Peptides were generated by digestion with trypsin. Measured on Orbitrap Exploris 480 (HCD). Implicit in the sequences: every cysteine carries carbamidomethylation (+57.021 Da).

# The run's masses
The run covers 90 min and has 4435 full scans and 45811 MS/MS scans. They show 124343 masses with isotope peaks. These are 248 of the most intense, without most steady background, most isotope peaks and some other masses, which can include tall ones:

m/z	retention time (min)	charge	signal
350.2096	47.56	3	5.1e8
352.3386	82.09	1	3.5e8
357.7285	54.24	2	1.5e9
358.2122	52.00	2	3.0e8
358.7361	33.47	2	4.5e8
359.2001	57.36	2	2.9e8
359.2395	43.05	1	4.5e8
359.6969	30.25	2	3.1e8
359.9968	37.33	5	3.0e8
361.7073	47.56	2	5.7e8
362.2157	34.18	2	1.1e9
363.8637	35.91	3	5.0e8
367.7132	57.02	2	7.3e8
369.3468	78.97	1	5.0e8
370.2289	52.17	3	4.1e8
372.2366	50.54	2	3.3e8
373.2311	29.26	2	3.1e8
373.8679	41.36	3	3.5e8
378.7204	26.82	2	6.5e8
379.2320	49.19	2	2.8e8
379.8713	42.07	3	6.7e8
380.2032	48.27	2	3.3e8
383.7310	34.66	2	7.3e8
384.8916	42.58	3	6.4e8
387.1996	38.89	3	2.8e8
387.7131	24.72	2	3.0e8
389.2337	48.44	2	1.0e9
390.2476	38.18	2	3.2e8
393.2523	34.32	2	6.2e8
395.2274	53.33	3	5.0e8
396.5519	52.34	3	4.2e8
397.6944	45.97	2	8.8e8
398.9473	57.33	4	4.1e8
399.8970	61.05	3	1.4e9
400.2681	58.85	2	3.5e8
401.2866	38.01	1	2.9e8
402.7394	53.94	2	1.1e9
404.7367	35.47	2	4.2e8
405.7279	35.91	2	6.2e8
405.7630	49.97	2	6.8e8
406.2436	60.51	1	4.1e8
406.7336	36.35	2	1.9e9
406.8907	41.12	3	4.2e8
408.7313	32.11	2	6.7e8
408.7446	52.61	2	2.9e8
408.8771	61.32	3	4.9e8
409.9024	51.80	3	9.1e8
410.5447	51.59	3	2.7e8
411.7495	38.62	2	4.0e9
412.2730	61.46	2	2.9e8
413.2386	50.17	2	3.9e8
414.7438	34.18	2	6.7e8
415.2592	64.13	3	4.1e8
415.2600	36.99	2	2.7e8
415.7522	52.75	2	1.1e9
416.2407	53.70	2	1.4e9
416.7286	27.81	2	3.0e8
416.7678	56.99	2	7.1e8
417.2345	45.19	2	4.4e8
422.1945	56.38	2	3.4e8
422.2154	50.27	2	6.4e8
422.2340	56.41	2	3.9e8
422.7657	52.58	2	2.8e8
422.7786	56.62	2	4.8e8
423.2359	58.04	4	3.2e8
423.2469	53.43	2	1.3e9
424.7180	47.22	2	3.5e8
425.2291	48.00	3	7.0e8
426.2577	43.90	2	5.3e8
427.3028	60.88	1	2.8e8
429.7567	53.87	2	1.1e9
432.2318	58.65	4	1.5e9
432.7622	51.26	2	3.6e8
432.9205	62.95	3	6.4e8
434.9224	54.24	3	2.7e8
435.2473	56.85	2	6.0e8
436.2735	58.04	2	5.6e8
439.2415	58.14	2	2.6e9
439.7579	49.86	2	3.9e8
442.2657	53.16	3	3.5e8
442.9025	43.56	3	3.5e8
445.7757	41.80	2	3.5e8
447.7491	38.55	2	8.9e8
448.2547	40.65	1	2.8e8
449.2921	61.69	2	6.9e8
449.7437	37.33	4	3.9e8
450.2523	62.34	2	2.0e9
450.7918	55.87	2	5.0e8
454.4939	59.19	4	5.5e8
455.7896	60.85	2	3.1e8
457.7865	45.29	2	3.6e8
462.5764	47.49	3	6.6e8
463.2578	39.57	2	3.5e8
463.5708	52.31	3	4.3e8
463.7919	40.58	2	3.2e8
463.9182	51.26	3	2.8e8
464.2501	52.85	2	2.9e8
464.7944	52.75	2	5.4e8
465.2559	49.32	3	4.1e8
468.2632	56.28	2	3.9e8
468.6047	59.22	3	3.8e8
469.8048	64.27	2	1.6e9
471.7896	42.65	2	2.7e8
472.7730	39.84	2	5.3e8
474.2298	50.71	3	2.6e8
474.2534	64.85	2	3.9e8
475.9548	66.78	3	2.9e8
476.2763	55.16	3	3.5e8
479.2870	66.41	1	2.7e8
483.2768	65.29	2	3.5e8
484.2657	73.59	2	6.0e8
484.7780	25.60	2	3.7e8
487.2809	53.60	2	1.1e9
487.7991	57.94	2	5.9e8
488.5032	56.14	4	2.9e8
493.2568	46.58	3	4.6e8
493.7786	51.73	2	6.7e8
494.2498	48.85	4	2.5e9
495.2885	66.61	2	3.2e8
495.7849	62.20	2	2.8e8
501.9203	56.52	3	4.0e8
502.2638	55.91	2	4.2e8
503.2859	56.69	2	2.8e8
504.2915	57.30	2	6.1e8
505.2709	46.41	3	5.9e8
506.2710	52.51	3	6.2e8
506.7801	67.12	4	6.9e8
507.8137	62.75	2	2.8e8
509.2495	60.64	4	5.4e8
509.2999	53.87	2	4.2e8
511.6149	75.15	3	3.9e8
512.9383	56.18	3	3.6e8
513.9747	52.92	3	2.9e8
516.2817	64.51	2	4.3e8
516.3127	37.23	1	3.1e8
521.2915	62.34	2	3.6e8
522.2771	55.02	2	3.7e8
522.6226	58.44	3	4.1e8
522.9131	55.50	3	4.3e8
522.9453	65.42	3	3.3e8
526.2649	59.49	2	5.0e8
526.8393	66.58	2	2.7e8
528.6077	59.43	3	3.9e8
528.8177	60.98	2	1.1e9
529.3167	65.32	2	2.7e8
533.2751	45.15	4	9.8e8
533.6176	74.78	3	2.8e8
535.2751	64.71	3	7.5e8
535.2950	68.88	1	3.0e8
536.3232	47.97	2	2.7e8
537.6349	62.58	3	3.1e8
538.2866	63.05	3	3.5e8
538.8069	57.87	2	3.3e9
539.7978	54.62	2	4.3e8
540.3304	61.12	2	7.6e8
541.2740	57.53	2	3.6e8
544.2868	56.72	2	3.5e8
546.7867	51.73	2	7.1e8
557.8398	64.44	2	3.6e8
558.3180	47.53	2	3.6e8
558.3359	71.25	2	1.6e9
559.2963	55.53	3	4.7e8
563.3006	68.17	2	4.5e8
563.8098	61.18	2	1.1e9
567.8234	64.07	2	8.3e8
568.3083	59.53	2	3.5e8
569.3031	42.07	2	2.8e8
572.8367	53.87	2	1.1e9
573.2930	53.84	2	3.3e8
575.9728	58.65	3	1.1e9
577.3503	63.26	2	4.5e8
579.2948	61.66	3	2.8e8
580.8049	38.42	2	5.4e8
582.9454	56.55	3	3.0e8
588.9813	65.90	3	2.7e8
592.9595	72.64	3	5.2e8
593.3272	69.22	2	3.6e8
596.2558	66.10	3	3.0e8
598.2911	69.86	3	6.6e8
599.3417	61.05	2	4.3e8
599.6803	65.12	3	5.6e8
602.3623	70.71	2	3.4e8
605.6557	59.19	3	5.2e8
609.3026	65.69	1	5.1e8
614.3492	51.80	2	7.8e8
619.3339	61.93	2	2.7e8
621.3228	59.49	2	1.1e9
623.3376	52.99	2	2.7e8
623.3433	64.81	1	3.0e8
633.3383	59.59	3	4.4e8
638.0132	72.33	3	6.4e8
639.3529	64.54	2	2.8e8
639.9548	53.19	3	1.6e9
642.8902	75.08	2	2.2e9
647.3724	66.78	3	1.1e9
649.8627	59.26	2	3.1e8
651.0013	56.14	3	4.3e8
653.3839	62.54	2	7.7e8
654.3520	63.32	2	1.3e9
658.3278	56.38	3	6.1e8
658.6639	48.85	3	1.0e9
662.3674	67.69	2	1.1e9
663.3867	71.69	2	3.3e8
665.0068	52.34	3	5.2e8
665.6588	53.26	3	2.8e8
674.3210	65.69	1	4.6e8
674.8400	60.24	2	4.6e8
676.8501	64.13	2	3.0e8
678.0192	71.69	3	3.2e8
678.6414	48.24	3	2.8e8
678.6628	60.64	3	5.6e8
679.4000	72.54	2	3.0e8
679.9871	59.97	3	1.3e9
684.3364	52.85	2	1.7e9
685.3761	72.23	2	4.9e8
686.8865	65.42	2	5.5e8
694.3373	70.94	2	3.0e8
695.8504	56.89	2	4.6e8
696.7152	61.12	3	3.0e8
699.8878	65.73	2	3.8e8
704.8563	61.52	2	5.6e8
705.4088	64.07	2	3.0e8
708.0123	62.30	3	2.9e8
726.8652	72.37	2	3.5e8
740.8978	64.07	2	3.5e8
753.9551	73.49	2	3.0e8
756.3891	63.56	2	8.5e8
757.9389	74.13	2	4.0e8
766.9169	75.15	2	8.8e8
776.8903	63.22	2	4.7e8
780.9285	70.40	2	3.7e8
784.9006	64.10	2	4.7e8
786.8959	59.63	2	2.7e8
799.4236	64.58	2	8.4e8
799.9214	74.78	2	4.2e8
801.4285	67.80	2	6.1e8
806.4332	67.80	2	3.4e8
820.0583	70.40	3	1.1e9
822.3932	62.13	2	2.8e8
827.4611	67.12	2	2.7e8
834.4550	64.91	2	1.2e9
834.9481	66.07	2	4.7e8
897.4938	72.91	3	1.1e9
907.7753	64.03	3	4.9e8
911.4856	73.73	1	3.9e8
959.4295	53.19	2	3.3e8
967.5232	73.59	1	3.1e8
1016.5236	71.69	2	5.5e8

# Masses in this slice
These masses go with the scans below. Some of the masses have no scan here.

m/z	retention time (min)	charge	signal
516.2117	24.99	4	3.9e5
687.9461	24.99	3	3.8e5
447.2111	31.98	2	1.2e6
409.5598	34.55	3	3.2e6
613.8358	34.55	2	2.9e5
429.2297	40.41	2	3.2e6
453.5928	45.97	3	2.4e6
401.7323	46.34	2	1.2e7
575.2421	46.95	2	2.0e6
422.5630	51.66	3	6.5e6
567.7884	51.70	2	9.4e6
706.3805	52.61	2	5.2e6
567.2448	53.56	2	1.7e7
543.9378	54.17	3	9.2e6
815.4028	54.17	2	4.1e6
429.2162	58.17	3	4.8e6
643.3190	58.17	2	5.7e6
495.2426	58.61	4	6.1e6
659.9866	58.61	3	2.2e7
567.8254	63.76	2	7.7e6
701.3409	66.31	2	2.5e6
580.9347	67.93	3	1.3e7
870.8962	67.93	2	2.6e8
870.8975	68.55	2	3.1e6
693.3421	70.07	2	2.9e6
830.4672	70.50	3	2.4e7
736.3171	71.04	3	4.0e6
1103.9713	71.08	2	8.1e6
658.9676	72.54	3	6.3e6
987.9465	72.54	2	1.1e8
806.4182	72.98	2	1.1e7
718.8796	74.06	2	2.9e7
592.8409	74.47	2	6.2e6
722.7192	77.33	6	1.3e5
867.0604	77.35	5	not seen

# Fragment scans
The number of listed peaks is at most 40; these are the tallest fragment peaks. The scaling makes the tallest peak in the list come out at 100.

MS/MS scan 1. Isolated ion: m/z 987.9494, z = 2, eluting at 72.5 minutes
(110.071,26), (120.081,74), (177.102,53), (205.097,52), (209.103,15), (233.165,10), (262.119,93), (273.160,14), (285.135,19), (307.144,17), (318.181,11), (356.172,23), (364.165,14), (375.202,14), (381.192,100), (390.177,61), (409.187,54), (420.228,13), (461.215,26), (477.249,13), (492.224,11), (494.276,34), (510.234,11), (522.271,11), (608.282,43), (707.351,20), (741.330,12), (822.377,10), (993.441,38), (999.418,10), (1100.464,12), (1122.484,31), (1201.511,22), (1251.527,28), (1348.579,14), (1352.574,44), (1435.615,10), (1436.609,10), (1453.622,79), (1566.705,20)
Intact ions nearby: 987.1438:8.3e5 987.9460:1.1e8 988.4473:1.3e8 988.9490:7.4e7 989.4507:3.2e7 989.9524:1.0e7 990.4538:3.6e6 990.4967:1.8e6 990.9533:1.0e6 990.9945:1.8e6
Shortlist:
- GFGFITTEEGNDVFAHFS, probability 0.99
Explained peaks: 110.071 (immonium H) | 120.081 (immonium F) | 177.102 (a2+) | 205.097 (b2+) | 209.103 (AH internal) | 262.119 (b3+) | 285.135 (HF internal) | 318.181 (GFI internal) | 356.172 (FAH internal) | 381.192 (a4+) | 390.177 (y3+) | 409.187 (b4+) | 461.215 (y4+) | 494.276 (a5+) | 522.271 (b5+) | 608.282 (y5+) | 707.351 (y6+) | 822.377 (y7+) | 993.441 (y9+) | 1122.484 (y10+) | 1251.527 (y11+) | 1352.574 (y12+) | 1435.615 (y13-H2O+) | 1436.609 (y13-H2O+ iso1) | 1453.622 (y13+) | 1566.705 (y14+)

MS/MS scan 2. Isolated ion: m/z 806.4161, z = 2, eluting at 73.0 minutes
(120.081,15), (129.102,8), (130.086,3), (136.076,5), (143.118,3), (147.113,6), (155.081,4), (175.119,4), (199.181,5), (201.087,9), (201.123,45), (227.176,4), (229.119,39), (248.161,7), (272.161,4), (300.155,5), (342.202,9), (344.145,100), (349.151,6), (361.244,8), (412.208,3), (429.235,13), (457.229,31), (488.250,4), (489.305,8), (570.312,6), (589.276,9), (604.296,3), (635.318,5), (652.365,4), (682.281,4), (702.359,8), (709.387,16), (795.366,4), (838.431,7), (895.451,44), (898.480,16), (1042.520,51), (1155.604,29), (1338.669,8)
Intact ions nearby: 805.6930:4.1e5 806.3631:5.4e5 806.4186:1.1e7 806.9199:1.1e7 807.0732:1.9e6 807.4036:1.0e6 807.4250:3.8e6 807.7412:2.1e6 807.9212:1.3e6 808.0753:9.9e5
Shortlist:
- DLDILFGEGYQLTK, probability 0.99
Explained peaks: 120.081 (immonium F) | 129.102 (y1-H2O+) | 130.086 (y1-NH3+) | 136.076 (immonium Y) | 147.113 (y1+) | 199.181 (IL-CO internal) | 201.123 (a2+) | 227.176 (IL internal) | 229.119 (b2+) | 248.161 (y2+) | 342.202 (LDI internal) | 344.145 (b3+) | 349.151 (GYQ internal) | 361.244 (y3+) | 429.235 (a4+) | 457.229 (b4+) | 489.305 (y4+) | 570.312 (b5+) | 652.365 (y5+) | 709.387 (y6+) | 838.431 (y7+) | 895.451 (y8+) | 1042.520 (y9+) | 1155.604 (y10+)

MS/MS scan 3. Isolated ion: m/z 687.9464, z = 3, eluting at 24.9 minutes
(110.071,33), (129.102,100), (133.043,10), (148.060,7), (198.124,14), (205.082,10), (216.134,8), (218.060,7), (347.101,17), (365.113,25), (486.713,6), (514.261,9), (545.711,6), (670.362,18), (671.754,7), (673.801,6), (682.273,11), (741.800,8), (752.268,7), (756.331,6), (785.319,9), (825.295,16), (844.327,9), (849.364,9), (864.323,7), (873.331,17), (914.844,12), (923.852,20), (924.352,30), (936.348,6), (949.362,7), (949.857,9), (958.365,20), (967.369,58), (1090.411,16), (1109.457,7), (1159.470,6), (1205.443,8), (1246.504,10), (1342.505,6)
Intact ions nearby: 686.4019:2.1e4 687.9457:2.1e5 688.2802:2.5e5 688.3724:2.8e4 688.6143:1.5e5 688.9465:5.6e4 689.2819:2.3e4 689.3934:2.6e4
Shortlist:
- KSTGSVCHDHQHHGECGE, probability 0.99
Explained peaks: 110.071 (immonium H) | 133.043 (immonium C(cam)) | 148.060 (y1+) | 198.124 (b2-H2O+) | 205.082 (y2+) | 216.134 (b2+) | 218.060 (CG internal) | 347.101 (y3-H2O+) | 365.113 (y3+) | 486.713 (b9++) | 545.711 (y9++) | 671.754 (y11++) | 682.273 (p-NH3+++) | 756.331 (b13++) | 825.295 (y7+) | 849.364 (b15++) | 864.323 (y15-H2O++) | 873.331 (y15++) | 914.844 (y16-H2O++) | 923.852 (y16++) | 924.352 (y16++ iso1) | 958.365 (y17-H2O++) | 967.369 (y17++) | 1090.411 (y9+) | 1205.443 (y10+) | 1342.505 (y11+)

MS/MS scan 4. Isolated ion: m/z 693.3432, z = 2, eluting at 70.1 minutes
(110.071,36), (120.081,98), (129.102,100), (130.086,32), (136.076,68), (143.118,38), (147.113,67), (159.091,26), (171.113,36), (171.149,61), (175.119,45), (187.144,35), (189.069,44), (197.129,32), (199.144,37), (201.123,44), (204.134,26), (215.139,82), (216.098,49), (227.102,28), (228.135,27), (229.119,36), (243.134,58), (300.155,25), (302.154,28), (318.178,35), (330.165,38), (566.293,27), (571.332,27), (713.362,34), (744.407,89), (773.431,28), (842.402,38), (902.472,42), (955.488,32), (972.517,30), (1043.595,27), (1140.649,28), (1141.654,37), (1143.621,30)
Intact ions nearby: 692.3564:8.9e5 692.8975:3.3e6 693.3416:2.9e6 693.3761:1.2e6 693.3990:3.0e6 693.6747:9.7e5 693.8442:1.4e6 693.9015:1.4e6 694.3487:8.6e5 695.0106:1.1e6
Shortlist:
- MGLEIEFTFNGK, probability 0.99
Explained peaks: 120.081 (immonium F) | 129.102 (y1-H2O+) | 130.086 (y1-NH3+) | 147.113 (y1+) | 189.069 (b2+) | 204.134 (y2+) | 300.155 (GLE internal) | 302.154 (b3+) | 318.178 (y3+) | 566.293 (y5+) | 713.362 (y6+) | 842.402 (y7+) | 955.488 (y8+)

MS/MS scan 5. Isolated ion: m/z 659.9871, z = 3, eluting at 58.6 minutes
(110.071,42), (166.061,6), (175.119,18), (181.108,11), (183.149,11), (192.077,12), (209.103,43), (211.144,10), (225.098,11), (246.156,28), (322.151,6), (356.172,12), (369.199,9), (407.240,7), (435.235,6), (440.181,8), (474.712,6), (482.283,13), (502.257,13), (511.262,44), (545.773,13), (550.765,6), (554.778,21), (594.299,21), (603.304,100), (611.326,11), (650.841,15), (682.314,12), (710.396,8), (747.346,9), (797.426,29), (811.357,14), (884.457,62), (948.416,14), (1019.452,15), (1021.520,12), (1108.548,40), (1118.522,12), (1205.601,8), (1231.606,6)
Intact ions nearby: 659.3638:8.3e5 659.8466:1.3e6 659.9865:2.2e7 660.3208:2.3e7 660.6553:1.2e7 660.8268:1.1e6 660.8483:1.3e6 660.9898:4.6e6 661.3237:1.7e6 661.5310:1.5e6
Shortlist:
- AHFYEVIVAHEFSSDAR, probability 0.99
Explained peaks: 110.071 (immonium H) | 175.119 (y1+) | 181.108 (a2+) | 209.103 (b2+) | 246.156 (y2+) | 356.172 (b3+) | 440.181 (FYE internal) | 474.712 (y8++) | 550.765 (y10-H2O++) | 682.314 (y6+) | 747.346 (b6+) | 811.357 (y7+) | 948.416 (y8+) | 1019.452 (y9+) | 1118.522 (y10+) | 1231.606 (y11+)

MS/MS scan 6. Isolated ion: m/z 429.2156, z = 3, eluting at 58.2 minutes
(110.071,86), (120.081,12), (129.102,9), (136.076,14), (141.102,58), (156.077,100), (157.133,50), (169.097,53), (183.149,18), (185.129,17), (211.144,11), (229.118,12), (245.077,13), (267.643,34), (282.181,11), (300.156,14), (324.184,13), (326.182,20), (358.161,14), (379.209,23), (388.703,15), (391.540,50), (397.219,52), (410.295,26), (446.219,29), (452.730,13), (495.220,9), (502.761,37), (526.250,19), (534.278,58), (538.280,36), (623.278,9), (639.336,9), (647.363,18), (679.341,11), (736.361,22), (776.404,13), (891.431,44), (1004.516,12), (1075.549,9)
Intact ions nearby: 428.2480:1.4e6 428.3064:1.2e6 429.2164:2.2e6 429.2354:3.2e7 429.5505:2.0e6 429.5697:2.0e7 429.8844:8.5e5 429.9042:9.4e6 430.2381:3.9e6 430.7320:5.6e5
Shortlist: not identified

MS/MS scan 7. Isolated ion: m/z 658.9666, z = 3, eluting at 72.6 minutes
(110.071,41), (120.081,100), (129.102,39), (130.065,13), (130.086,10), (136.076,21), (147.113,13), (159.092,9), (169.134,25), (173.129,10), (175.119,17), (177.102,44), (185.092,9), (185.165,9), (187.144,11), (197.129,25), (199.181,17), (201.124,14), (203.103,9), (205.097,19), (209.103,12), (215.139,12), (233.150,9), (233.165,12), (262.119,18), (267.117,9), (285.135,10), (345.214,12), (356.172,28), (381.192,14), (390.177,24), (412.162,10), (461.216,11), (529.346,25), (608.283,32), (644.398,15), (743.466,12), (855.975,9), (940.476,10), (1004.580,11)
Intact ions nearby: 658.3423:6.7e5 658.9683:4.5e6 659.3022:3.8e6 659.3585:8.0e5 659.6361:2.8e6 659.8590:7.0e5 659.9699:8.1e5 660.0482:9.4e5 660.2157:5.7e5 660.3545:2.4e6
The same neutral mass as scan 1, in a different charge state and at about the same time. Shared peaks include that scan's b2+, b3+, y3+, y4+ and y5+.
Shortlist:
- GFGFITTEEGNDVFAHFS, probability 0.90
Explained peaks: 110.071 (immonium H) | 120.081 (immonium F) | 177.102 (a2+) | 205.097 (b2+) | 262.119 (b3+) | 356.172 (FAH internal) | 390.177 (y3+) | 461.216 (y4+) | 608.283 (y5+)

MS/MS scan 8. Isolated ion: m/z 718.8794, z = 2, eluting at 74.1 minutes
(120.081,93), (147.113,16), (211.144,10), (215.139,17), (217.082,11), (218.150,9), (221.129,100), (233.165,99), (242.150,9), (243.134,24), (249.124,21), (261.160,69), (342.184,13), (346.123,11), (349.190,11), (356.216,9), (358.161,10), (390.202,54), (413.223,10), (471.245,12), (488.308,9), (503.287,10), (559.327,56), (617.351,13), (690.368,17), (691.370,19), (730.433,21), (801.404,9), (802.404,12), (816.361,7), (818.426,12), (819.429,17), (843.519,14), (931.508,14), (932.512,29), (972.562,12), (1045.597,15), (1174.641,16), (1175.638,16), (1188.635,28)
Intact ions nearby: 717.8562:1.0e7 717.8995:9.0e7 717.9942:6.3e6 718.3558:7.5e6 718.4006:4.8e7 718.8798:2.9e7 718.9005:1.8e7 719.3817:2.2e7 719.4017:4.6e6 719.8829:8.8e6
Shortlist:
- TFSEEIIEDLIK, probability 0.99
Explained peaks: 120.081 (immonium F) | 147.113 (y1+) | 221.129 (a2+) | 249.124 (b2+) | 346.123 (SEE internal) | 356.216 (EII internal) | 358.161 (IED internal) | 471.245 (IIED internal) | 488.308 (y4+) | 617.351 (y5+) | 730.433 (y6+) | 802.404 (b7-H2O+) | 843.519 (y7+) | 972.562 (y8+) | 1188.635 (y10+)

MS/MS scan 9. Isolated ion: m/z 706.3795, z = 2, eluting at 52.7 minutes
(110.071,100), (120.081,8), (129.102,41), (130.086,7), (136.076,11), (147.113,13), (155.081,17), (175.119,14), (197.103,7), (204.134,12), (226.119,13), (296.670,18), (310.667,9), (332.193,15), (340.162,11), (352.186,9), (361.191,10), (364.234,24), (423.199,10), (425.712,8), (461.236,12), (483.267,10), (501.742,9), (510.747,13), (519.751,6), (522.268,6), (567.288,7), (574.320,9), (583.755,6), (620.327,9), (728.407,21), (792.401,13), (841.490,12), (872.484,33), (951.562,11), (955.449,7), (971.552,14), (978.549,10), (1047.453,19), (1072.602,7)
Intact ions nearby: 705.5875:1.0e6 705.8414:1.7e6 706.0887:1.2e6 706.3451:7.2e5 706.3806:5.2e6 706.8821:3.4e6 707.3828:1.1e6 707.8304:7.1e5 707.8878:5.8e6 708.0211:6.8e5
Shortlist:
- PGANTVGLQIEGAGK, probability 0.99
Explained peaks: 129.102 (y1-H2O+) | 130.086 (y1-NH3+) | 147.113 (y1+) | 155.081 (b2+) | 204.134 (y2+) | 226.119 (b3+) | 332.193 (y4+) | 340.162 (b4+) | 423.199 (b5-H2O+) | 461.236 (y5+) | 522.268 (b6-H2O+) | 574.320 (y6+) | 872.484 (y9+) | 971.552 (y10+) | 1072.602 (y11+)

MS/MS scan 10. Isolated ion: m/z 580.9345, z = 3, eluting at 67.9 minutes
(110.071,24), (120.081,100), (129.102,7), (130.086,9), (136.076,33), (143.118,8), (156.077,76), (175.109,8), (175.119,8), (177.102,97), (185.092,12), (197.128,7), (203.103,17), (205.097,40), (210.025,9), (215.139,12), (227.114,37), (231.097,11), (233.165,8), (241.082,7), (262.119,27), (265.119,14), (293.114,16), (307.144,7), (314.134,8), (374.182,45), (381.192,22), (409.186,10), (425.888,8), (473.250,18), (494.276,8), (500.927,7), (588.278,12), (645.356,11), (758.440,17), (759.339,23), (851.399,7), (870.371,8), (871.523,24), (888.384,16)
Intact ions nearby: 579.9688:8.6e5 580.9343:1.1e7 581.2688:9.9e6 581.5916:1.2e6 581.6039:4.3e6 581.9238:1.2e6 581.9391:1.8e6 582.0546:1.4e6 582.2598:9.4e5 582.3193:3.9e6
Against scan 7, the neutral mass is about 234.10 Da lighter. The peaks in common include scan 7's b2+ and b3+. Moved by the same mass: that scan's y3+ to 156.077 (y1+ here), y4+ to 227.114 (y2+ here), y5+ to 374.182 (y3+ here).
Shortlist:
- GFGFITTEEGNDVFAH, probability 0.99
Explained peaks: 110.071 (immonium H) | 120.081 (immonium F) | 156.077 (y1+) | 175.109 (TT-CO internal) | 177.102 (a2+) | 185.092 (TT-H2O internal) | 197.128 (IT-H2O internal) | 203.103 (TT internal) | 205.097 (b2+) | 215.139 (IT internal) | 227.114 (y2+) | 231.097 (TE internal) | 262.119 (b3+) | 374.182 (y3+) | 381.192 (a4+) | 409.186 (b4+) | 473.250 (y4+) | 588.278 (y5+) | 759.339 (y7+) | 870.371 (y8-H2O+) | 888.384 (y8+)

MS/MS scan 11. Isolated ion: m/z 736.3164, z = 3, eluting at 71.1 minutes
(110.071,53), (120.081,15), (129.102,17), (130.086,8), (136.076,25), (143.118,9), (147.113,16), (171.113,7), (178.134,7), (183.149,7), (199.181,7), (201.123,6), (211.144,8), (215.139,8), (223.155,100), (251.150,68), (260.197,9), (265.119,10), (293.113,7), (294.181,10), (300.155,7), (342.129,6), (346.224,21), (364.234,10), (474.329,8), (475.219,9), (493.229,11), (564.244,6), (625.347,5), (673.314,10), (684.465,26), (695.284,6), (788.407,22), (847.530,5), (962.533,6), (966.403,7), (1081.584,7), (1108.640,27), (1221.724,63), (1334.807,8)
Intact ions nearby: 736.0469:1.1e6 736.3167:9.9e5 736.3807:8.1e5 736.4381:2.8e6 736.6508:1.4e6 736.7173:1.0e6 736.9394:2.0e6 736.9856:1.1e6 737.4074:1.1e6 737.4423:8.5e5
Shortlist:
- YEISIPEDYMGDVMGDMNK, probability 0.90
Explained peaks: 129.102 (y1-H2O+) | 130.086 (y1-NH3+) | 136.076 (immonium Y) | 147.113 (y1+) | 265.119 (a2+) | 293.113 (b2+) | 475.219 (b4-H2O+) | 493.229 (b4+) | 564.244 (y5+) | 695.284 (y6+) | 966.403 (y9+)
Likely also present: HIIGGFYPLTLLK/2 at m/z 736.44, with 251.150 (b2+) | 260.197 (y2+) | 364.234 (b3+) | 474.329 (y4+) | 625.347 (b6+) | 684.465 (y6+) | 788.407 (b7+) | 847.530 (y7+) | 1108.640 (y10+) | 1221.724 (y11+) | 1334.807 (y12+)

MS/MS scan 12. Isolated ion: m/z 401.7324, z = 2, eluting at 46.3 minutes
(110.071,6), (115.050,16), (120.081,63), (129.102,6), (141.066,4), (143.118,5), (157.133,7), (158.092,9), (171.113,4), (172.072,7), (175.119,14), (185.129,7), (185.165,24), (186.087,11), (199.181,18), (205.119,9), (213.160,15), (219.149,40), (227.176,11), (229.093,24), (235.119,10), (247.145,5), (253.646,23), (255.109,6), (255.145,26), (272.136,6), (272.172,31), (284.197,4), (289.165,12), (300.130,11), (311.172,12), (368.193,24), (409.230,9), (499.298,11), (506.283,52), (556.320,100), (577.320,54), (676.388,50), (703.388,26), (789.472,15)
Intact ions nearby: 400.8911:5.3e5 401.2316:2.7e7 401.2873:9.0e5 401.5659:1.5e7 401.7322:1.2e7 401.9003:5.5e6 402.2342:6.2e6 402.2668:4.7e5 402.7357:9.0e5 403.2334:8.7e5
Shortlist:
- VFGGAVPR, probability 0.99
Explained peaks: 115.050 (GG internal) | 120.081 (immonium F) | 143.118 (AV-CO internal) | 158.092 (y1-NH3+) | 171.113 (AV internal) | 175.119 (y1+) | 186.087 (GGA internal) | 219.149 (a2+) | 247.145 (b2+) | 255.145 (y2-NH3+) | 272.172 (y2+) | 499.298 (y5+) | 556.320 (y6+) | 703.388 (y7+)

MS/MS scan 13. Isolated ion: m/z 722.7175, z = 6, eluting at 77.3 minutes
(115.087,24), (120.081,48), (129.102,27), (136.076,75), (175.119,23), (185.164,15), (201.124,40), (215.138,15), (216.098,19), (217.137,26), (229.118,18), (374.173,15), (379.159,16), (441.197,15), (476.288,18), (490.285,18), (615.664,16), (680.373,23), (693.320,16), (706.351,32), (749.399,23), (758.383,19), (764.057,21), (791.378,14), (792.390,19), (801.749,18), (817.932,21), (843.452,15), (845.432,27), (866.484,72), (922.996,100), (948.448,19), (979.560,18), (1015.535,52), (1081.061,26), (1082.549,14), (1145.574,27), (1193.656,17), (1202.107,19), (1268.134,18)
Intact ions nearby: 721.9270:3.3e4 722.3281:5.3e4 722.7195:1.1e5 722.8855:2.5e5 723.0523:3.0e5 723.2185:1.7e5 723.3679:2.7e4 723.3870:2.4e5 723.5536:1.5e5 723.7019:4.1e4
Shortlist:
- AAGVRPISNIVDITNYIMLEMGQPLHAFDRDAIAGAVHVR, probability 0.90
Explained peaks: 115.087 (a2+) | 120.081 (immonium F) | 136.076 (immonium Y) | 175.119 (y1+) | 201.124 (IS internal) | 215.138 (IT internal) | 216.098 (TN internal) | 229.118 (DI internal) | 374.173 (MLE internal) | 379.159 (TNY internal) | 490.285 (b10++) | 615.664 (y17+++) | 749.399 (y14++) | 764.057 (y21+++) | 801.749 (y22+++) | 817.932 (y15++) | 845.432 (y23+++) | 866.484 (b9+) | 922.996 (y17++) | 979.560 (b10+) | 1015.535 (y19++) | 1081.061 (y20++) | 1145.574 (y21++) | 1193.656 (b12+) | 1202.107 (y22++)

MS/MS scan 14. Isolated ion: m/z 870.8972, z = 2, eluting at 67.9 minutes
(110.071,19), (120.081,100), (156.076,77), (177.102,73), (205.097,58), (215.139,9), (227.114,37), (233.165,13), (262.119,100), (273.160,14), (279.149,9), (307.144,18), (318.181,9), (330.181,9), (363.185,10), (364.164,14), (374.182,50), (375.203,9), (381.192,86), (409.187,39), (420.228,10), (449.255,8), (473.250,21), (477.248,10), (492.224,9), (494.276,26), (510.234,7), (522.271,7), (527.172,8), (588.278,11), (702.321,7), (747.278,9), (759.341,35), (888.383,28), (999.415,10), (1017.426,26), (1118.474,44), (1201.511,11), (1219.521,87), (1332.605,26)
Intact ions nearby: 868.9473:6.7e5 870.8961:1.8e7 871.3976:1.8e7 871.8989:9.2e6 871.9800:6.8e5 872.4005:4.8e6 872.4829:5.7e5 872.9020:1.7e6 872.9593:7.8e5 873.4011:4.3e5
The same neutral mass as scan 10, in a different charge state and at about the same time. The peaks in common include that scan's b4+, y1+, y2+, y3+, y4+, y5+, y7+ and y8+.
Shortlist:
- GFGFITTEEGNDVFAH, probability 0.99
Explained peaks: 110.071 (immonium H) | 120.081 (immonium F) | 156.076 (y1+) | 177.102 (a2+) | 205.097 (b2+) | 215.139 (IT internal) | 227.114 (y2+) | 262.119 (b3+) | 318.181 (GFI internal) | 374.182 (y3+) | 381.192 (a4+) | 409.187 (b4+) | 473.250 (y4+) | 494.276 (a5+) | 522.271 (b5+) | 588.278 (y5+) | 702.321 (y6+) | 759.341 (y7+) | 888.383 (y8+) | 999.415 (y9-H2O+) | 1017.426 (y9+) | 1118.474 (y10+) | 1201.511 (y11-H2O+) | 1219.521 (y11+) | 1332.605 (y12+)

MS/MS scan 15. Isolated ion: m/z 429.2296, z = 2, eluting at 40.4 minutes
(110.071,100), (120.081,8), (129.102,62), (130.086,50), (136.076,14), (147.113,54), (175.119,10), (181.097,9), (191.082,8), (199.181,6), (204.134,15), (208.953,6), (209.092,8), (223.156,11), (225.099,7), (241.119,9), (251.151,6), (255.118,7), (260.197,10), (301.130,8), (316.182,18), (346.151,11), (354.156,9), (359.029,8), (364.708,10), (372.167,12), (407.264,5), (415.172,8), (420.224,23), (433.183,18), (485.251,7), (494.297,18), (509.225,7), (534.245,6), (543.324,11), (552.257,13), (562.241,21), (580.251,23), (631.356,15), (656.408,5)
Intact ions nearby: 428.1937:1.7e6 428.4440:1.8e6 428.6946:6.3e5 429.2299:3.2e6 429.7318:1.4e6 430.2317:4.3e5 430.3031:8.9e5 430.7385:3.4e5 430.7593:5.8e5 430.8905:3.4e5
Shortlist:
- EPHSFLK, probability 0.98
Explained peaks: 110.071 (immonium H) | 120.081 (immonium F) | 129.102 (y1-H2O+) | 130.086 (y1-NH3+) | 147.113 (y1+) | 209.092 (b2-H2O+) | 225.099 (HS internal) | 260.197 (y2+) | 316.182 (y5++) | 346.151 (b3-H2O+) | 354.156 (HSF-H2O internal) | 364.708 (y6++) | 372.167 (HSF internal) | 407.264 (y3+) | 420.224 (p-H2O++) | 433.183 (b4-H2O+) | 485.251 (HSFL internal) | 494.297 (y4+) | 580.251 (b5-H2O+) | 631.356 (y5+)

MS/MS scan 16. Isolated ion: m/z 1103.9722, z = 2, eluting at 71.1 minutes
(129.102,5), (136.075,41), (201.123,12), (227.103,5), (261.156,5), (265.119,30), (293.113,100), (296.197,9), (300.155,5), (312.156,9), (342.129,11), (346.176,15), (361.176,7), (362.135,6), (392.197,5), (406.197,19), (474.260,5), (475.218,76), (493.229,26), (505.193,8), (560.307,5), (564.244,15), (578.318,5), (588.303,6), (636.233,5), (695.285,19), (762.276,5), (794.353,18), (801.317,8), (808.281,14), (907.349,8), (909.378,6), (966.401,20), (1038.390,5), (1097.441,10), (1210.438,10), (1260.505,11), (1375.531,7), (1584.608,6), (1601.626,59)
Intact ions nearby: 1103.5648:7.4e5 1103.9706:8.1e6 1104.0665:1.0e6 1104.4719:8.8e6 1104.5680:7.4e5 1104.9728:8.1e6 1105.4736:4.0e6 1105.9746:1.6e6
The same neutral mass as scan 11, at another charge and at about the same time. The peaks in common include that scan's b2+, b4+, y5+, y6+ and y9+.
Shortlist:
- YEISIPEDYMGDVMGDMNK, probability 0.99
Explained peaks: 129.102 (y1-H2O+) | 136.075 (immonium Y) | 201.123 (IS internal) | 227.103 (PE internal) | 261.156 (y2+) | 265.119 (a2+) | 293.113 (b2+) | 342.129 (PED internal) | 392.197 (y3+) | 406.197 (b3+) | 475.218 (b4-H2O+) | 493.229 (b4+) | 505.193 (PEDY internal) | 564.244 (y5+) | 588.303 (b5-H2O+) | 636.233 (PEDYM internal) | 695.285 (y6+) | 794.353 (y7+) | 801.317 (y14++) | 909.378 (y8+) | 966.401 (y9+) | 1097.441 (y10+) | 1260.505 (y11+) | 1375.531 (y12+) | 1584.608 (y14-NH3+) | 1601.626 (y14+)

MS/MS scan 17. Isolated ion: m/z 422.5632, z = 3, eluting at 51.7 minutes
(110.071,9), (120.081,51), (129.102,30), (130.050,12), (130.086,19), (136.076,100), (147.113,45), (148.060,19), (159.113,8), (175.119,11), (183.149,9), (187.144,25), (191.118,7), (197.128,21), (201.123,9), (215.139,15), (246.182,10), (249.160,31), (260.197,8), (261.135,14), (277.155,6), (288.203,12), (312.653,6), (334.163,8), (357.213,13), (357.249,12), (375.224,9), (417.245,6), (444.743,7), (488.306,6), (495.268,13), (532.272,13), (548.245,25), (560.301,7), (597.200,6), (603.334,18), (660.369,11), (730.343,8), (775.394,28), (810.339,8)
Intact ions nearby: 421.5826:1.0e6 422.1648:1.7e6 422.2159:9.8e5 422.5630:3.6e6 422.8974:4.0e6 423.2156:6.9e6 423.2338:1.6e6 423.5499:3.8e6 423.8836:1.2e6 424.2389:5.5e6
Shortlist:
- YLTLDKDELR, probability 0.99
Explained peaks: 136.076 (immonium Y) | 175.119 (y1+) | 249.160 (a2+) | 277.155 (b2+) | 288.203 (y2+) | 357.213 (LDK internal) | 417.245 (y3+) | 444.743 (y7++) | 495.268 (y8++) | 532.272 (y4+) | 660.369 (y5+) | 775.394 (y6+)

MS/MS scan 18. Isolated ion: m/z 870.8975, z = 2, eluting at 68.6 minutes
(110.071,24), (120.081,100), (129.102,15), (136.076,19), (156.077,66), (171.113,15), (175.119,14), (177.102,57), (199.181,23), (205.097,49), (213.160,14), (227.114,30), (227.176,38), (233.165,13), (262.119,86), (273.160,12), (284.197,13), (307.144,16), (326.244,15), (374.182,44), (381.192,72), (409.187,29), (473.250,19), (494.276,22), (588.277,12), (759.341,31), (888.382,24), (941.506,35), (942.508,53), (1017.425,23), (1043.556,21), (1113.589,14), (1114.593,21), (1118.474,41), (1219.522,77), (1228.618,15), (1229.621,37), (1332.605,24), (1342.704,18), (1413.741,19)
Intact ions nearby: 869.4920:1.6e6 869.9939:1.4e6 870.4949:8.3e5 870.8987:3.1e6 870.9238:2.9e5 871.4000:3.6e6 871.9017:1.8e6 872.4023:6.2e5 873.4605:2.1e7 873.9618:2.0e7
The same precursor as scan 14. Recurring here: scan 14's y4+, y5+, y7+, y8+, y9+, y10+, y11+ and y12+.
Shortlist:
- GFGFITTEEGNDVFAH, probability 0.99
Explained peaks: 110.071 (immonium H) | 120.081 (immonium F) | 156.077 (y1+) | 177.102 (a2+) | 205.097 (b2+) | 227.114 (y2+) | 262.119 (b3+) | 374.182 (y3+) | 381.192 (a4+) | 409.187 (b4+) | 473.250 (y4+) | 588.277 (y5+) | 759.341 (y7+) | 888.382 (y8+) | 1017.425 (y9+) | 1118.474 (y10+) | 1219.522 (y11+) | 1332.605 (y12+)

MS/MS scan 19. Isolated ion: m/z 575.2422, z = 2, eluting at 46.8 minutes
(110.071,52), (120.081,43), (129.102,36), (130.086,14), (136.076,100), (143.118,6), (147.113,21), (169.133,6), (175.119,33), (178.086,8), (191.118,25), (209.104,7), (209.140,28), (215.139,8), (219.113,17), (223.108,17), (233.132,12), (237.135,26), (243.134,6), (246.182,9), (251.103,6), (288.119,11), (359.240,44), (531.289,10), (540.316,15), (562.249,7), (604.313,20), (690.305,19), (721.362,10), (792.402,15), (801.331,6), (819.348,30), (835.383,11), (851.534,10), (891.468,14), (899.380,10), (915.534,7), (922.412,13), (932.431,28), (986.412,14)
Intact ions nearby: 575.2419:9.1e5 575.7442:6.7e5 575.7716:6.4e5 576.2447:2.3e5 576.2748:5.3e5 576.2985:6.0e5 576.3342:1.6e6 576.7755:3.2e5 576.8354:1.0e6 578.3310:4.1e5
Shortlist:
- YSDEFM[Oxidation]DVK, probability 0.99
Explained peaks: 120.081 (immonium F) | 129.102 (y1-H2O+) | 130.086 (y1-NH3+) | 136.076 (immonium Y) | 147.113 (y1+) | 223.108 (a2+) | 246.182 (y2+) | 251.103 (b2+) | 835.383 (y7-CH4SO+) | 899.380 (y7+) | 922.412 (y8-CH4SO+) | 986.412 (y8+)

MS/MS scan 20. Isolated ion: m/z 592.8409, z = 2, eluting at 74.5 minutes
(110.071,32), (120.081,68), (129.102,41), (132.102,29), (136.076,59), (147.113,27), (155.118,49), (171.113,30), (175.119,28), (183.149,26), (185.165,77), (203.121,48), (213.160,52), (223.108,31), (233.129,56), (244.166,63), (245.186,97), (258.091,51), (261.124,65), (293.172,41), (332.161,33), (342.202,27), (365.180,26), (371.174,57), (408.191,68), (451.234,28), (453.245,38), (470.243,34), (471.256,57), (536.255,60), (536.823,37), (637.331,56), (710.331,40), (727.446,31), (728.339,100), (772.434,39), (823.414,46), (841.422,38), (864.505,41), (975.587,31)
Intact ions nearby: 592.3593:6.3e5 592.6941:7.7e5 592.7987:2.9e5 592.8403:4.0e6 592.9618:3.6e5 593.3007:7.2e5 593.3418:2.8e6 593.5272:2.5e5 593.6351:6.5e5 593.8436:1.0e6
Shortlist:
- QLASAPCIVLL, probability 0.99
Explained peaks: 132.102 (y1+) | 245.186 (y2+) | 371.174 (PCI internal) | 453.245 (b5-H2O+) | 470.243 (PCIV internal) | 471.256 (b5+) | 710.331 (b7-H2O+) | 728.339 (b7+) | 823.414 (b8-H2O+) | 841.422 (b8+)

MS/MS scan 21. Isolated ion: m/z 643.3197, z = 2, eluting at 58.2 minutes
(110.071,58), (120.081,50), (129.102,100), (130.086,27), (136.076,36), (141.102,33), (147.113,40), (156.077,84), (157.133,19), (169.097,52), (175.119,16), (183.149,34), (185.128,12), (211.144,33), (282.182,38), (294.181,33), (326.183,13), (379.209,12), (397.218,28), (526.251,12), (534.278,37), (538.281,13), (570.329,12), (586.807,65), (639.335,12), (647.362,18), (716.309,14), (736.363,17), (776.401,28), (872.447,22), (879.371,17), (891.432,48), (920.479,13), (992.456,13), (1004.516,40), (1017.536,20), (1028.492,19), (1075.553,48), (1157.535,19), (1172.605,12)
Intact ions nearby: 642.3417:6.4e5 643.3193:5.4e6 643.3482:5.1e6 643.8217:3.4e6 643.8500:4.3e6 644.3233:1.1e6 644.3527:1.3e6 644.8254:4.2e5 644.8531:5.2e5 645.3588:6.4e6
Shortlist:
- KEDLDDYLFK, probability 0.99
Explained peaks: 120.081 (immonium F) | 129.102 (y1-H2O+) | 130.086 (y1-NH3+) | 136.076 (immonium Y) | 147.113 (y1+) | 294.181 (y2+) | 570.329 (y4+) | 716.309 (b6+) | 879.371 (b7+) | 992.456 (b8+) | 1028.492 (y8+) | 1157.535 (y9+)

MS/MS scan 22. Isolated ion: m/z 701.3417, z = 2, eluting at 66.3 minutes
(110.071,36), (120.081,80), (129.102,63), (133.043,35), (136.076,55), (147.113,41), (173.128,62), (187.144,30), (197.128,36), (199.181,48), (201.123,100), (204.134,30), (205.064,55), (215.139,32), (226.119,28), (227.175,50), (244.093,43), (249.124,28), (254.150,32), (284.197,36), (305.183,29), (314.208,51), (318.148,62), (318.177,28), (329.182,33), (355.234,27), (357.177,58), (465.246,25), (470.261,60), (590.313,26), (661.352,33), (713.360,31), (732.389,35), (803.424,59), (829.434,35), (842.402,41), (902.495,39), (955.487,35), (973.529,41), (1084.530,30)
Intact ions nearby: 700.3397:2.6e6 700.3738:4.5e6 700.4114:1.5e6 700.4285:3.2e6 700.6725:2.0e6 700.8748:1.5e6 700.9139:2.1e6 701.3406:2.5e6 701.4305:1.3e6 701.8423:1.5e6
Against scan 4, this peptide measures about 16.00 Da heavier. Shared peaks include that scan's y1+, y2+, y3+, y6+, y7+ and y8+. Moved by the same mass: scan 4's b2+ to 205.064, b3+ to 318.148.
Shortlist:
- M[Oxidation]GLEIEFTFNGK, probability 0.99
Explained peaks: 120.081 (immonium F) | 129.102 (y1-H2O+) | 147.113 (y1+) | 204.134 (y2+) | 205.064 (b2+) | 254.150 (b3-CH4SO+) | 318.148 (b3+) | 318.177 (y3+) | 465.246 (y4+) | 713.360 (y6+) | 842.402 (y7+) | 955.487 (y8+) | 1084.530 (y9+)

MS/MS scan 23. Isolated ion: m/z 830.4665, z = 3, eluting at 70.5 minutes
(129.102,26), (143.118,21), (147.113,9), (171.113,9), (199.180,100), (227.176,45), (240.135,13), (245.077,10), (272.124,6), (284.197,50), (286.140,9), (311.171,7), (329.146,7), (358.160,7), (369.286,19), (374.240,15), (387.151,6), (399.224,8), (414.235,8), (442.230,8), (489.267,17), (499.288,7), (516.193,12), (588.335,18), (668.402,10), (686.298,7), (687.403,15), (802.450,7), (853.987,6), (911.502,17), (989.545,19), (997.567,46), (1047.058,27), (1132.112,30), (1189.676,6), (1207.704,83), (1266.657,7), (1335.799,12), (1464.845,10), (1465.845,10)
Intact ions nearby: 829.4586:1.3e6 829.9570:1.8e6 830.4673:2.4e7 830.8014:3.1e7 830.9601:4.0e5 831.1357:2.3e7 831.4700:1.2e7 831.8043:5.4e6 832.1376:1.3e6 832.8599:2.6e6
Shortlist: not identified

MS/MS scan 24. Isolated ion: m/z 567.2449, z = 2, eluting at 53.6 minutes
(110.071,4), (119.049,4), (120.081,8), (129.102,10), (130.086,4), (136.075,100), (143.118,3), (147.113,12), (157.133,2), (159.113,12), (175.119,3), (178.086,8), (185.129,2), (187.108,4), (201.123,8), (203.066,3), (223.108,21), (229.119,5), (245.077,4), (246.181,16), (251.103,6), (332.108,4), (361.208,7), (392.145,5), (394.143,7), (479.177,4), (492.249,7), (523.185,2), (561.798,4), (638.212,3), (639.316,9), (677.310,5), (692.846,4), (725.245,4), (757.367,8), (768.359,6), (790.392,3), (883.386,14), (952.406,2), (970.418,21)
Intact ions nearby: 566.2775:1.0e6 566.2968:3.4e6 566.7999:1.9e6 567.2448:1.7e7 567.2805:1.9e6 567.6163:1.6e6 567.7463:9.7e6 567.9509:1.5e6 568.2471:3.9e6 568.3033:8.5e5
Compared with scan 19, this peptide measures about 15.99 Da lighter. Shared peaks include scan 19's b2+, y1+ and y2+. Moved by the same mass: scan 19's y7+ to 883.386, y8+ to 970.418.
Shortlist:
- YSDEFMDVK, probability 0.99
Explained peaks: 120.081 (immonium F) | 129.102 (y1-H2O+) | 130.086 (y1-NH3+) | 136.075 (immonium Y) | 147.113 (y1+) | 203.066 (SD internal) | 223.108 (a2+) | 245.077 (DE internal) | 246.181 (y2+) | 251.103 (b2+) | 332.108 (SDE internal) | 361.208 (y3+) | 392.145 (DEF internal) | 394.143 (FMD internal) | 479.177 (SDEF internal) | 492.249 (y4+) | 523.185 (DEFM internal) | 639.316 (y5+) | 768.359 (y6+) | 883.386 (y7+) | 952.406 (y8-H2O+) | 970.418 (y8+)

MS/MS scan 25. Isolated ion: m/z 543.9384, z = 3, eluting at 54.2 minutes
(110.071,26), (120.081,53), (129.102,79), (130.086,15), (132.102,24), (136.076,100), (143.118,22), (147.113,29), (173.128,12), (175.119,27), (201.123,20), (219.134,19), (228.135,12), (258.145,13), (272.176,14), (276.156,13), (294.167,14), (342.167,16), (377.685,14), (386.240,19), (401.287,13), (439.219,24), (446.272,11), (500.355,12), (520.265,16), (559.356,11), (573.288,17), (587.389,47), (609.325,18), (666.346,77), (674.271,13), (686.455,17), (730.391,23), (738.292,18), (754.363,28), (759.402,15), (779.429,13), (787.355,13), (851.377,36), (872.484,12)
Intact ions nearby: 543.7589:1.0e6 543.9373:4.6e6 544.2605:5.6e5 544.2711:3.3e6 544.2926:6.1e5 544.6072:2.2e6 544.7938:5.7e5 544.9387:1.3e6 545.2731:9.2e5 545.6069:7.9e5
Shortlist:
- IKDTDYDLGGLYEK, probability 0.99
Explained peaks: 129.102 (y1-H2O+) | 130.086 (y1-NH3+) | 136.076 (immonium Y) | 147.113 (y1+) | 228.135 (LGG internal) | 258.145 (y2-H2O+) | 276.156 (y2+) | 439.219 (y3+) | 573.288 (b5+) | 609.325 (y5+) | 666.346 (y6+) | 779.429 (y7+) | 851.377 (b7+)

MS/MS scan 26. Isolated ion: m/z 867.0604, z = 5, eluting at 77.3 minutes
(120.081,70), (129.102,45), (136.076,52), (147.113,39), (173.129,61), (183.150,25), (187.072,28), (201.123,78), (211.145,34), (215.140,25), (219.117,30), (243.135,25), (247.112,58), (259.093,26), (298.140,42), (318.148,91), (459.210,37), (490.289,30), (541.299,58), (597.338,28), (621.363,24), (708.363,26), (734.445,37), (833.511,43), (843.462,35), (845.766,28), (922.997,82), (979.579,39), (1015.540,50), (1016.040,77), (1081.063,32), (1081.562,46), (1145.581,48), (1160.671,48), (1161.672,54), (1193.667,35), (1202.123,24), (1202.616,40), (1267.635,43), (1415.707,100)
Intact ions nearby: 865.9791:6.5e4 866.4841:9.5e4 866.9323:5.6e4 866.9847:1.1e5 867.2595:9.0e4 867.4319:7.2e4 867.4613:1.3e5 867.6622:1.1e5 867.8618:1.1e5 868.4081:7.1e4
The same neutral mass as scan 13, in a different charge state and at about the same time. The peaks in common include scan 13's b10+, b10++, b12+, y17++, y19++, y20++, y21++ and y22++.
Shortlist:
- AAGVRPISNIVDITNYIMLEMGQPLHAFDRDAIAGAVHVR, probability 0.60
- something else, probability 0.40
Explained peaks: 120.081 (immonium F) | 136.076 (immonium Y) | 490.289 (b10++) | 597.338 (b12++) | 922.997 (y17++) | 979.579 (b10+) | 1015.540 (y19++) | 1016.040 (y19++ iso1) | 1081.063 (y20++) | 1081.562 (y20++ iso1) | 1145.581 (y21++) | 1193.667 (b12+) | 1202.123 (y22++) | 1202.616 (y22++ iso1) | 1267.635 (y23++)

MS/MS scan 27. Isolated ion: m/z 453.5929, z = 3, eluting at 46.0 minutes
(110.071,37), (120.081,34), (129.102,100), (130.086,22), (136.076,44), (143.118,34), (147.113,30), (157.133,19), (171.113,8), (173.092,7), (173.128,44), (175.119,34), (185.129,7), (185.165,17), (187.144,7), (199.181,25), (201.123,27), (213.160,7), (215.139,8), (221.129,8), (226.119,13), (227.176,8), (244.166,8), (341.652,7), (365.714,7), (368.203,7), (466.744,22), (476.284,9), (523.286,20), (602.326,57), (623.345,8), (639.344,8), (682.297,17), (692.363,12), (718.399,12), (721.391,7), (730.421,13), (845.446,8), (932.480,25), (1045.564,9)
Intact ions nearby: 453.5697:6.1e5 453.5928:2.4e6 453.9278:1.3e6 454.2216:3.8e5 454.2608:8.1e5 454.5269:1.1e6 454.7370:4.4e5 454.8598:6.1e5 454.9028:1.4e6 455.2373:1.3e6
Shortlist:
- ISIISDKPQTTR, probability 0.99
Explained peaks: 173.128 (a2+) | 175.119 (y1+) | 201.123 (b2+) | 365.714 (y6++) | 466.744 (y8++) | 523.286 (y9++) | 602.326 (y5+) | 623.345 (y11++) | 730.421 (y6+) | 845.446 (y7+) | 932.480 (y8+) | 1045.564 (y9+)

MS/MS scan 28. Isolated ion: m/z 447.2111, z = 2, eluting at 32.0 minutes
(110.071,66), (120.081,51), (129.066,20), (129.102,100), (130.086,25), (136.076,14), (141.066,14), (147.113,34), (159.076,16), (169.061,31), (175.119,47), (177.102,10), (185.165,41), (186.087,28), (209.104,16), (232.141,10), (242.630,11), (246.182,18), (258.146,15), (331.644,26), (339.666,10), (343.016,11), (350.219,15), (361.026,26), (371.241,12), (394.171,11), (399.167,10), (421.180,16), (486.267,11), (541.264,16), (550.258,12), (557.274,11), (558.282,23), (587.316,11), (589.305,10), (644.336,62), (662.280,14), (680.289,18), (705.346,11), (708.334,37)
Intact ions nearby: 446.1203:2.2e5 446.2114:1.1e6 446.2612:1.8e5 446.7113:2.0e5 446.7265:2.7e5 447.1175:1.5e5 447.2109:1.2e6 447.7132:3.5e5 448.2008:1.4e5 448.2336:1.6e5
Shortlist:
- GQGTDM[Oxidation]LR, probability 0.90
Explained peaks: 169.061 (b2-NH3+) | 175.119 (y1+) | 186.087 (b2+) | 371.241 (y3-CH4SO+) | 486.267 (y4-CH4SO+) | 550.258 (y4+) | 587.316 (y5-CH4SO+) | 644.336 (y6-CH4SO+) | 708.334 (y6+)

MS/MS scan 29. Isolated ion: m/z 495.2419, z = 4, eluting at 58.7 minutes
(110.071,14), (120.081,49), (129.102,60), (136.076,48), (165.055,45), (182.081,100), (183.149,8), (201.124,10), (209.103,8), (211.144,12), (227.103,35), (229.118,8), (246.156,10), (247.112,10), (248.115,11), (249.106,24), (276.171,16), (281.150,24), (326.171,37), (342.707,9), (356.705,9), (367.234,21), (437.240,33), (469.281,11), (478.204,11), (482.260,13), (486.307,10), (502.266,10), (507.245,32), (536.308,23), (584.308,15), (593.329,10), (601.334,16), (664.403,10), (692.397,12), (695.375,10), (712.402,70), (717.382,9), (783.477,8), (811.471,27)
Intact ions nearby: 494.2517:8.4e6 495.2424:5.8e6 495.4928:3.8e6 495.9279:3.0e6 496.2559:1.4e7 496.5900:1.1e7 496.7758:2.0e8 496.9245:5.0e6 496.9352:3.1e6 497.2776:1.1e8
Shortlist:
- AHFYEVIVAHEFSSDAR, probability 0.60
- something else, probability 0.40
Explained peaks: 110.071 (immonium H) | 120.081 (immonium F) | 136.076 (immonium Y) | 209.103 (b2+) | 246.156 (y2+) | 584.308 (b10++)

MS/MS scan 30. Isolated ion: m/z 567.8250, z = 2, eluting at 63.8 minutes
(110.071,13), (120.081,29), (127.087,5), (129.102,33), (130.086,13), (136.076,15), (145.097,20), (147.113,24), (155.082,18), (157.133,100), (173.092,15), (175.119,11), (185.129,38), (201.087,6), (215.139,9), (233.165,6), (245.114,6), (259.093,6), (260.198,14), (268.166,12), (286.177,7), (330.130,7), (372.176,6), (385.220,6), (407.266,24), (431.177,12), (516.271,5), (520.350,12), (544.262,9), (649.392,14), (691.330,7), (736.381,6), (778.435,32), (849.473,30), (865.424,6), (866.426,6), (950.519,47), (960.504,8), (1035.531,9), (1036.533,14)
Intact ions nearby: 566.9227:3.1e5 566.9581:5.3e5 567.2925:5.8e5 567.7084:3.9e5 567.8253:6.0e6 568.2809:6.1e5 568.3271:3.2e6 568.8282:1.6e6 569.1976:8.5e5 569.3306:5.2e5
Shortlist:
- ALTAEEIFLK, probability 0.99
Explained peaks: 120.081 (immonium F) | 129.102 (y1-H2O+) | 130.086 (y1-NH3+) | 145.097 (TA-CO internal) | 147.113 (y1+) | 155.082 (TA-H2O internal) | 157.133 (a2+) | 173.092 (TA internal) | 185.129 (b2+) | 201.087 (AE internal) | 215.139 (LT internal) | 259.093 (EE internal) | 260.198 (y2+) | 268.166 (b3-H2O+) | 286.177 (b3+) | 330.130 (AEE internal) | 372.176 (EEI internal) | 407.266 (y3+) | 431.177 (TAEE internal) | 520.350 (y4+) | 649.392 (y5+) | 778.435 (y6+) | 849.473 (y7+) | 950.519 (y8+)

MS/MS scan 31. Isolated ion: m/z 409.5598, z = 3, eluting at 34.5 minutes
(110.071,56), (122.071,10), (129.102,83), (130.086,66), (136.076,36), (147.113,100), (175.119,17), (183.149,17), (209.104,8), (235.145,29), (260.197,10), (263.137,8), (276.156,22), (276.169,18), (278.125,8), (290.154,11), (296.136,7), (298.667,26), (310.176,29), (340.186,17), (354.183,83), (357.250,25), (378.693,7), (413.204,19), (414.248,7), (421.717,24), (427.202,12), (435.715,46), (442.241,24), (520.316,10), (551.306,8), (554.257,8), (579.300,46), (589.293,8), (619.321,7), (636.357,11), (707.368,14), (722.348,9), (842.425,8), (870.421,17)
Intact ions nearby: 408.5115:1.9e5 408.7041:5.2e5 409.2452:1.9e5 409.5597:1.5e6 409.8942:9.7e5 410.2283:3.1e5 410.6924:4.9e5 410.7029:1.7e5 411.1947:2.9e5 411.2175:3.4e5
Shortlist:
- GRVEHQYPLK, probability 0.99
Explained peaks: 110.071 (immonium H) | 129.102 (y1-H2O+) | 130.086 (y1-NH3+) | 136.076 (immonium Y) | 147.113 (y1+) | 260.197 (y2+) | 290.154 (b5++) | 354.183 (b6++) | 357.250 (y3+) | 414.248 (a4+) | 427.202 (b7-NH3++) | 435.715 (b7++) | 442.241 (b4+) | 520.316 (y4+) | 551.306 (a5+) | 579.300 (b5+) | 842.425 (a7+) | 870.421 (b7+)

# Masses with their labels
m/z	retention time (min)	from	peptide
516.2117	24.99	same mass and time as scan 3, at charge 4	KSTGSVCHDHQHHGECGE
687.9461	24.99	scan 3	KSTGSVCHDHQHHGECGE
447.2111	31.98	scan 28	GQGTDM[Oxidation]LR
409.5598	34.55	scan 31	GRVEHQYPLK
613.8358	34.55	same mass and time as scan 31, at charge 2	GRVEHQYPLK
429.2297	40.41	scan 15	EPHSFLK
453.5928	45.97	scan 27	ISIISDKPQTTR
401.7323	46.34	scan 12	VFGGAVPR
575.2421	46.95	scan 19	YSDEFM[Oxidation]DVK
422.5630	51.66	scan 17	YLTLDKDELR
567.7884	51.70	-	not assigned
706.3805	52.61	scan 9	PGANTVGLQIEGAGK
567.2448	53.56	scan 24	YSDEFMDVK
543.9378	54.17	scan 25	IKDTDYDLGGLYEK
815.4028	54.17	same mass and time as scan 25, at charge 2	IKDTDYDLGGLYEK
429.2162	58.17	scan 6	not assigned
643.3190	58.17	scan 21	KEDLDDYLFK
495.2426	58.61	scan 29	AHFYEVIVAHEFSSDAR (uncertain)
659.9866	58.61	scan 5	AHFYEVIVAHEFSSDAR
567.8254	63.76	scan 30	ALTAEEIFLK
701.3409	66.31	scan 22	M[Oxidation]GLEIEFTFNGK
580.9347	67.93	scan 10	GFGFITTEEGNDVFAH
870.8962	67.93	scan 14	GFGFITTEEGNDVFAH
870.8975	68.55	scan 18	GFGFITTEEGNDVFAH
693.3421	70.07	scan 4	MGLEIEFTFNGK
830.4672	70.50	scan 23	not assigned
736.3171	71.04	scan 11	YEISIPEDYMGDVMGDMNK
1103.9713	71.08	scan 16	YEISIPEDYMGDVMGDMNK
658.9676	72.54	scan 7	GFGFITTEEGNDVFAHFS
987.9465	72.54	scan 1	GFGFITTEEGNDVFAHFS
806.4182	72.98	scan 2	DLDILFGEGYQLTK
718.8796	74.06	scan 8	TFSEEIIEDLIK
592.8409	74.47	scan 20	QLASAPCIVLL
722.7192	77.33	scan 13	AAGVRPISNIVDITNYIMLEMGQPLHAFDRDAIAGAVHVR
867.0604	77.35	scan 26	AAGVRPISNIVDITNYIMLEMGQPLHAFDRDAIAGAVHVR (uncertain)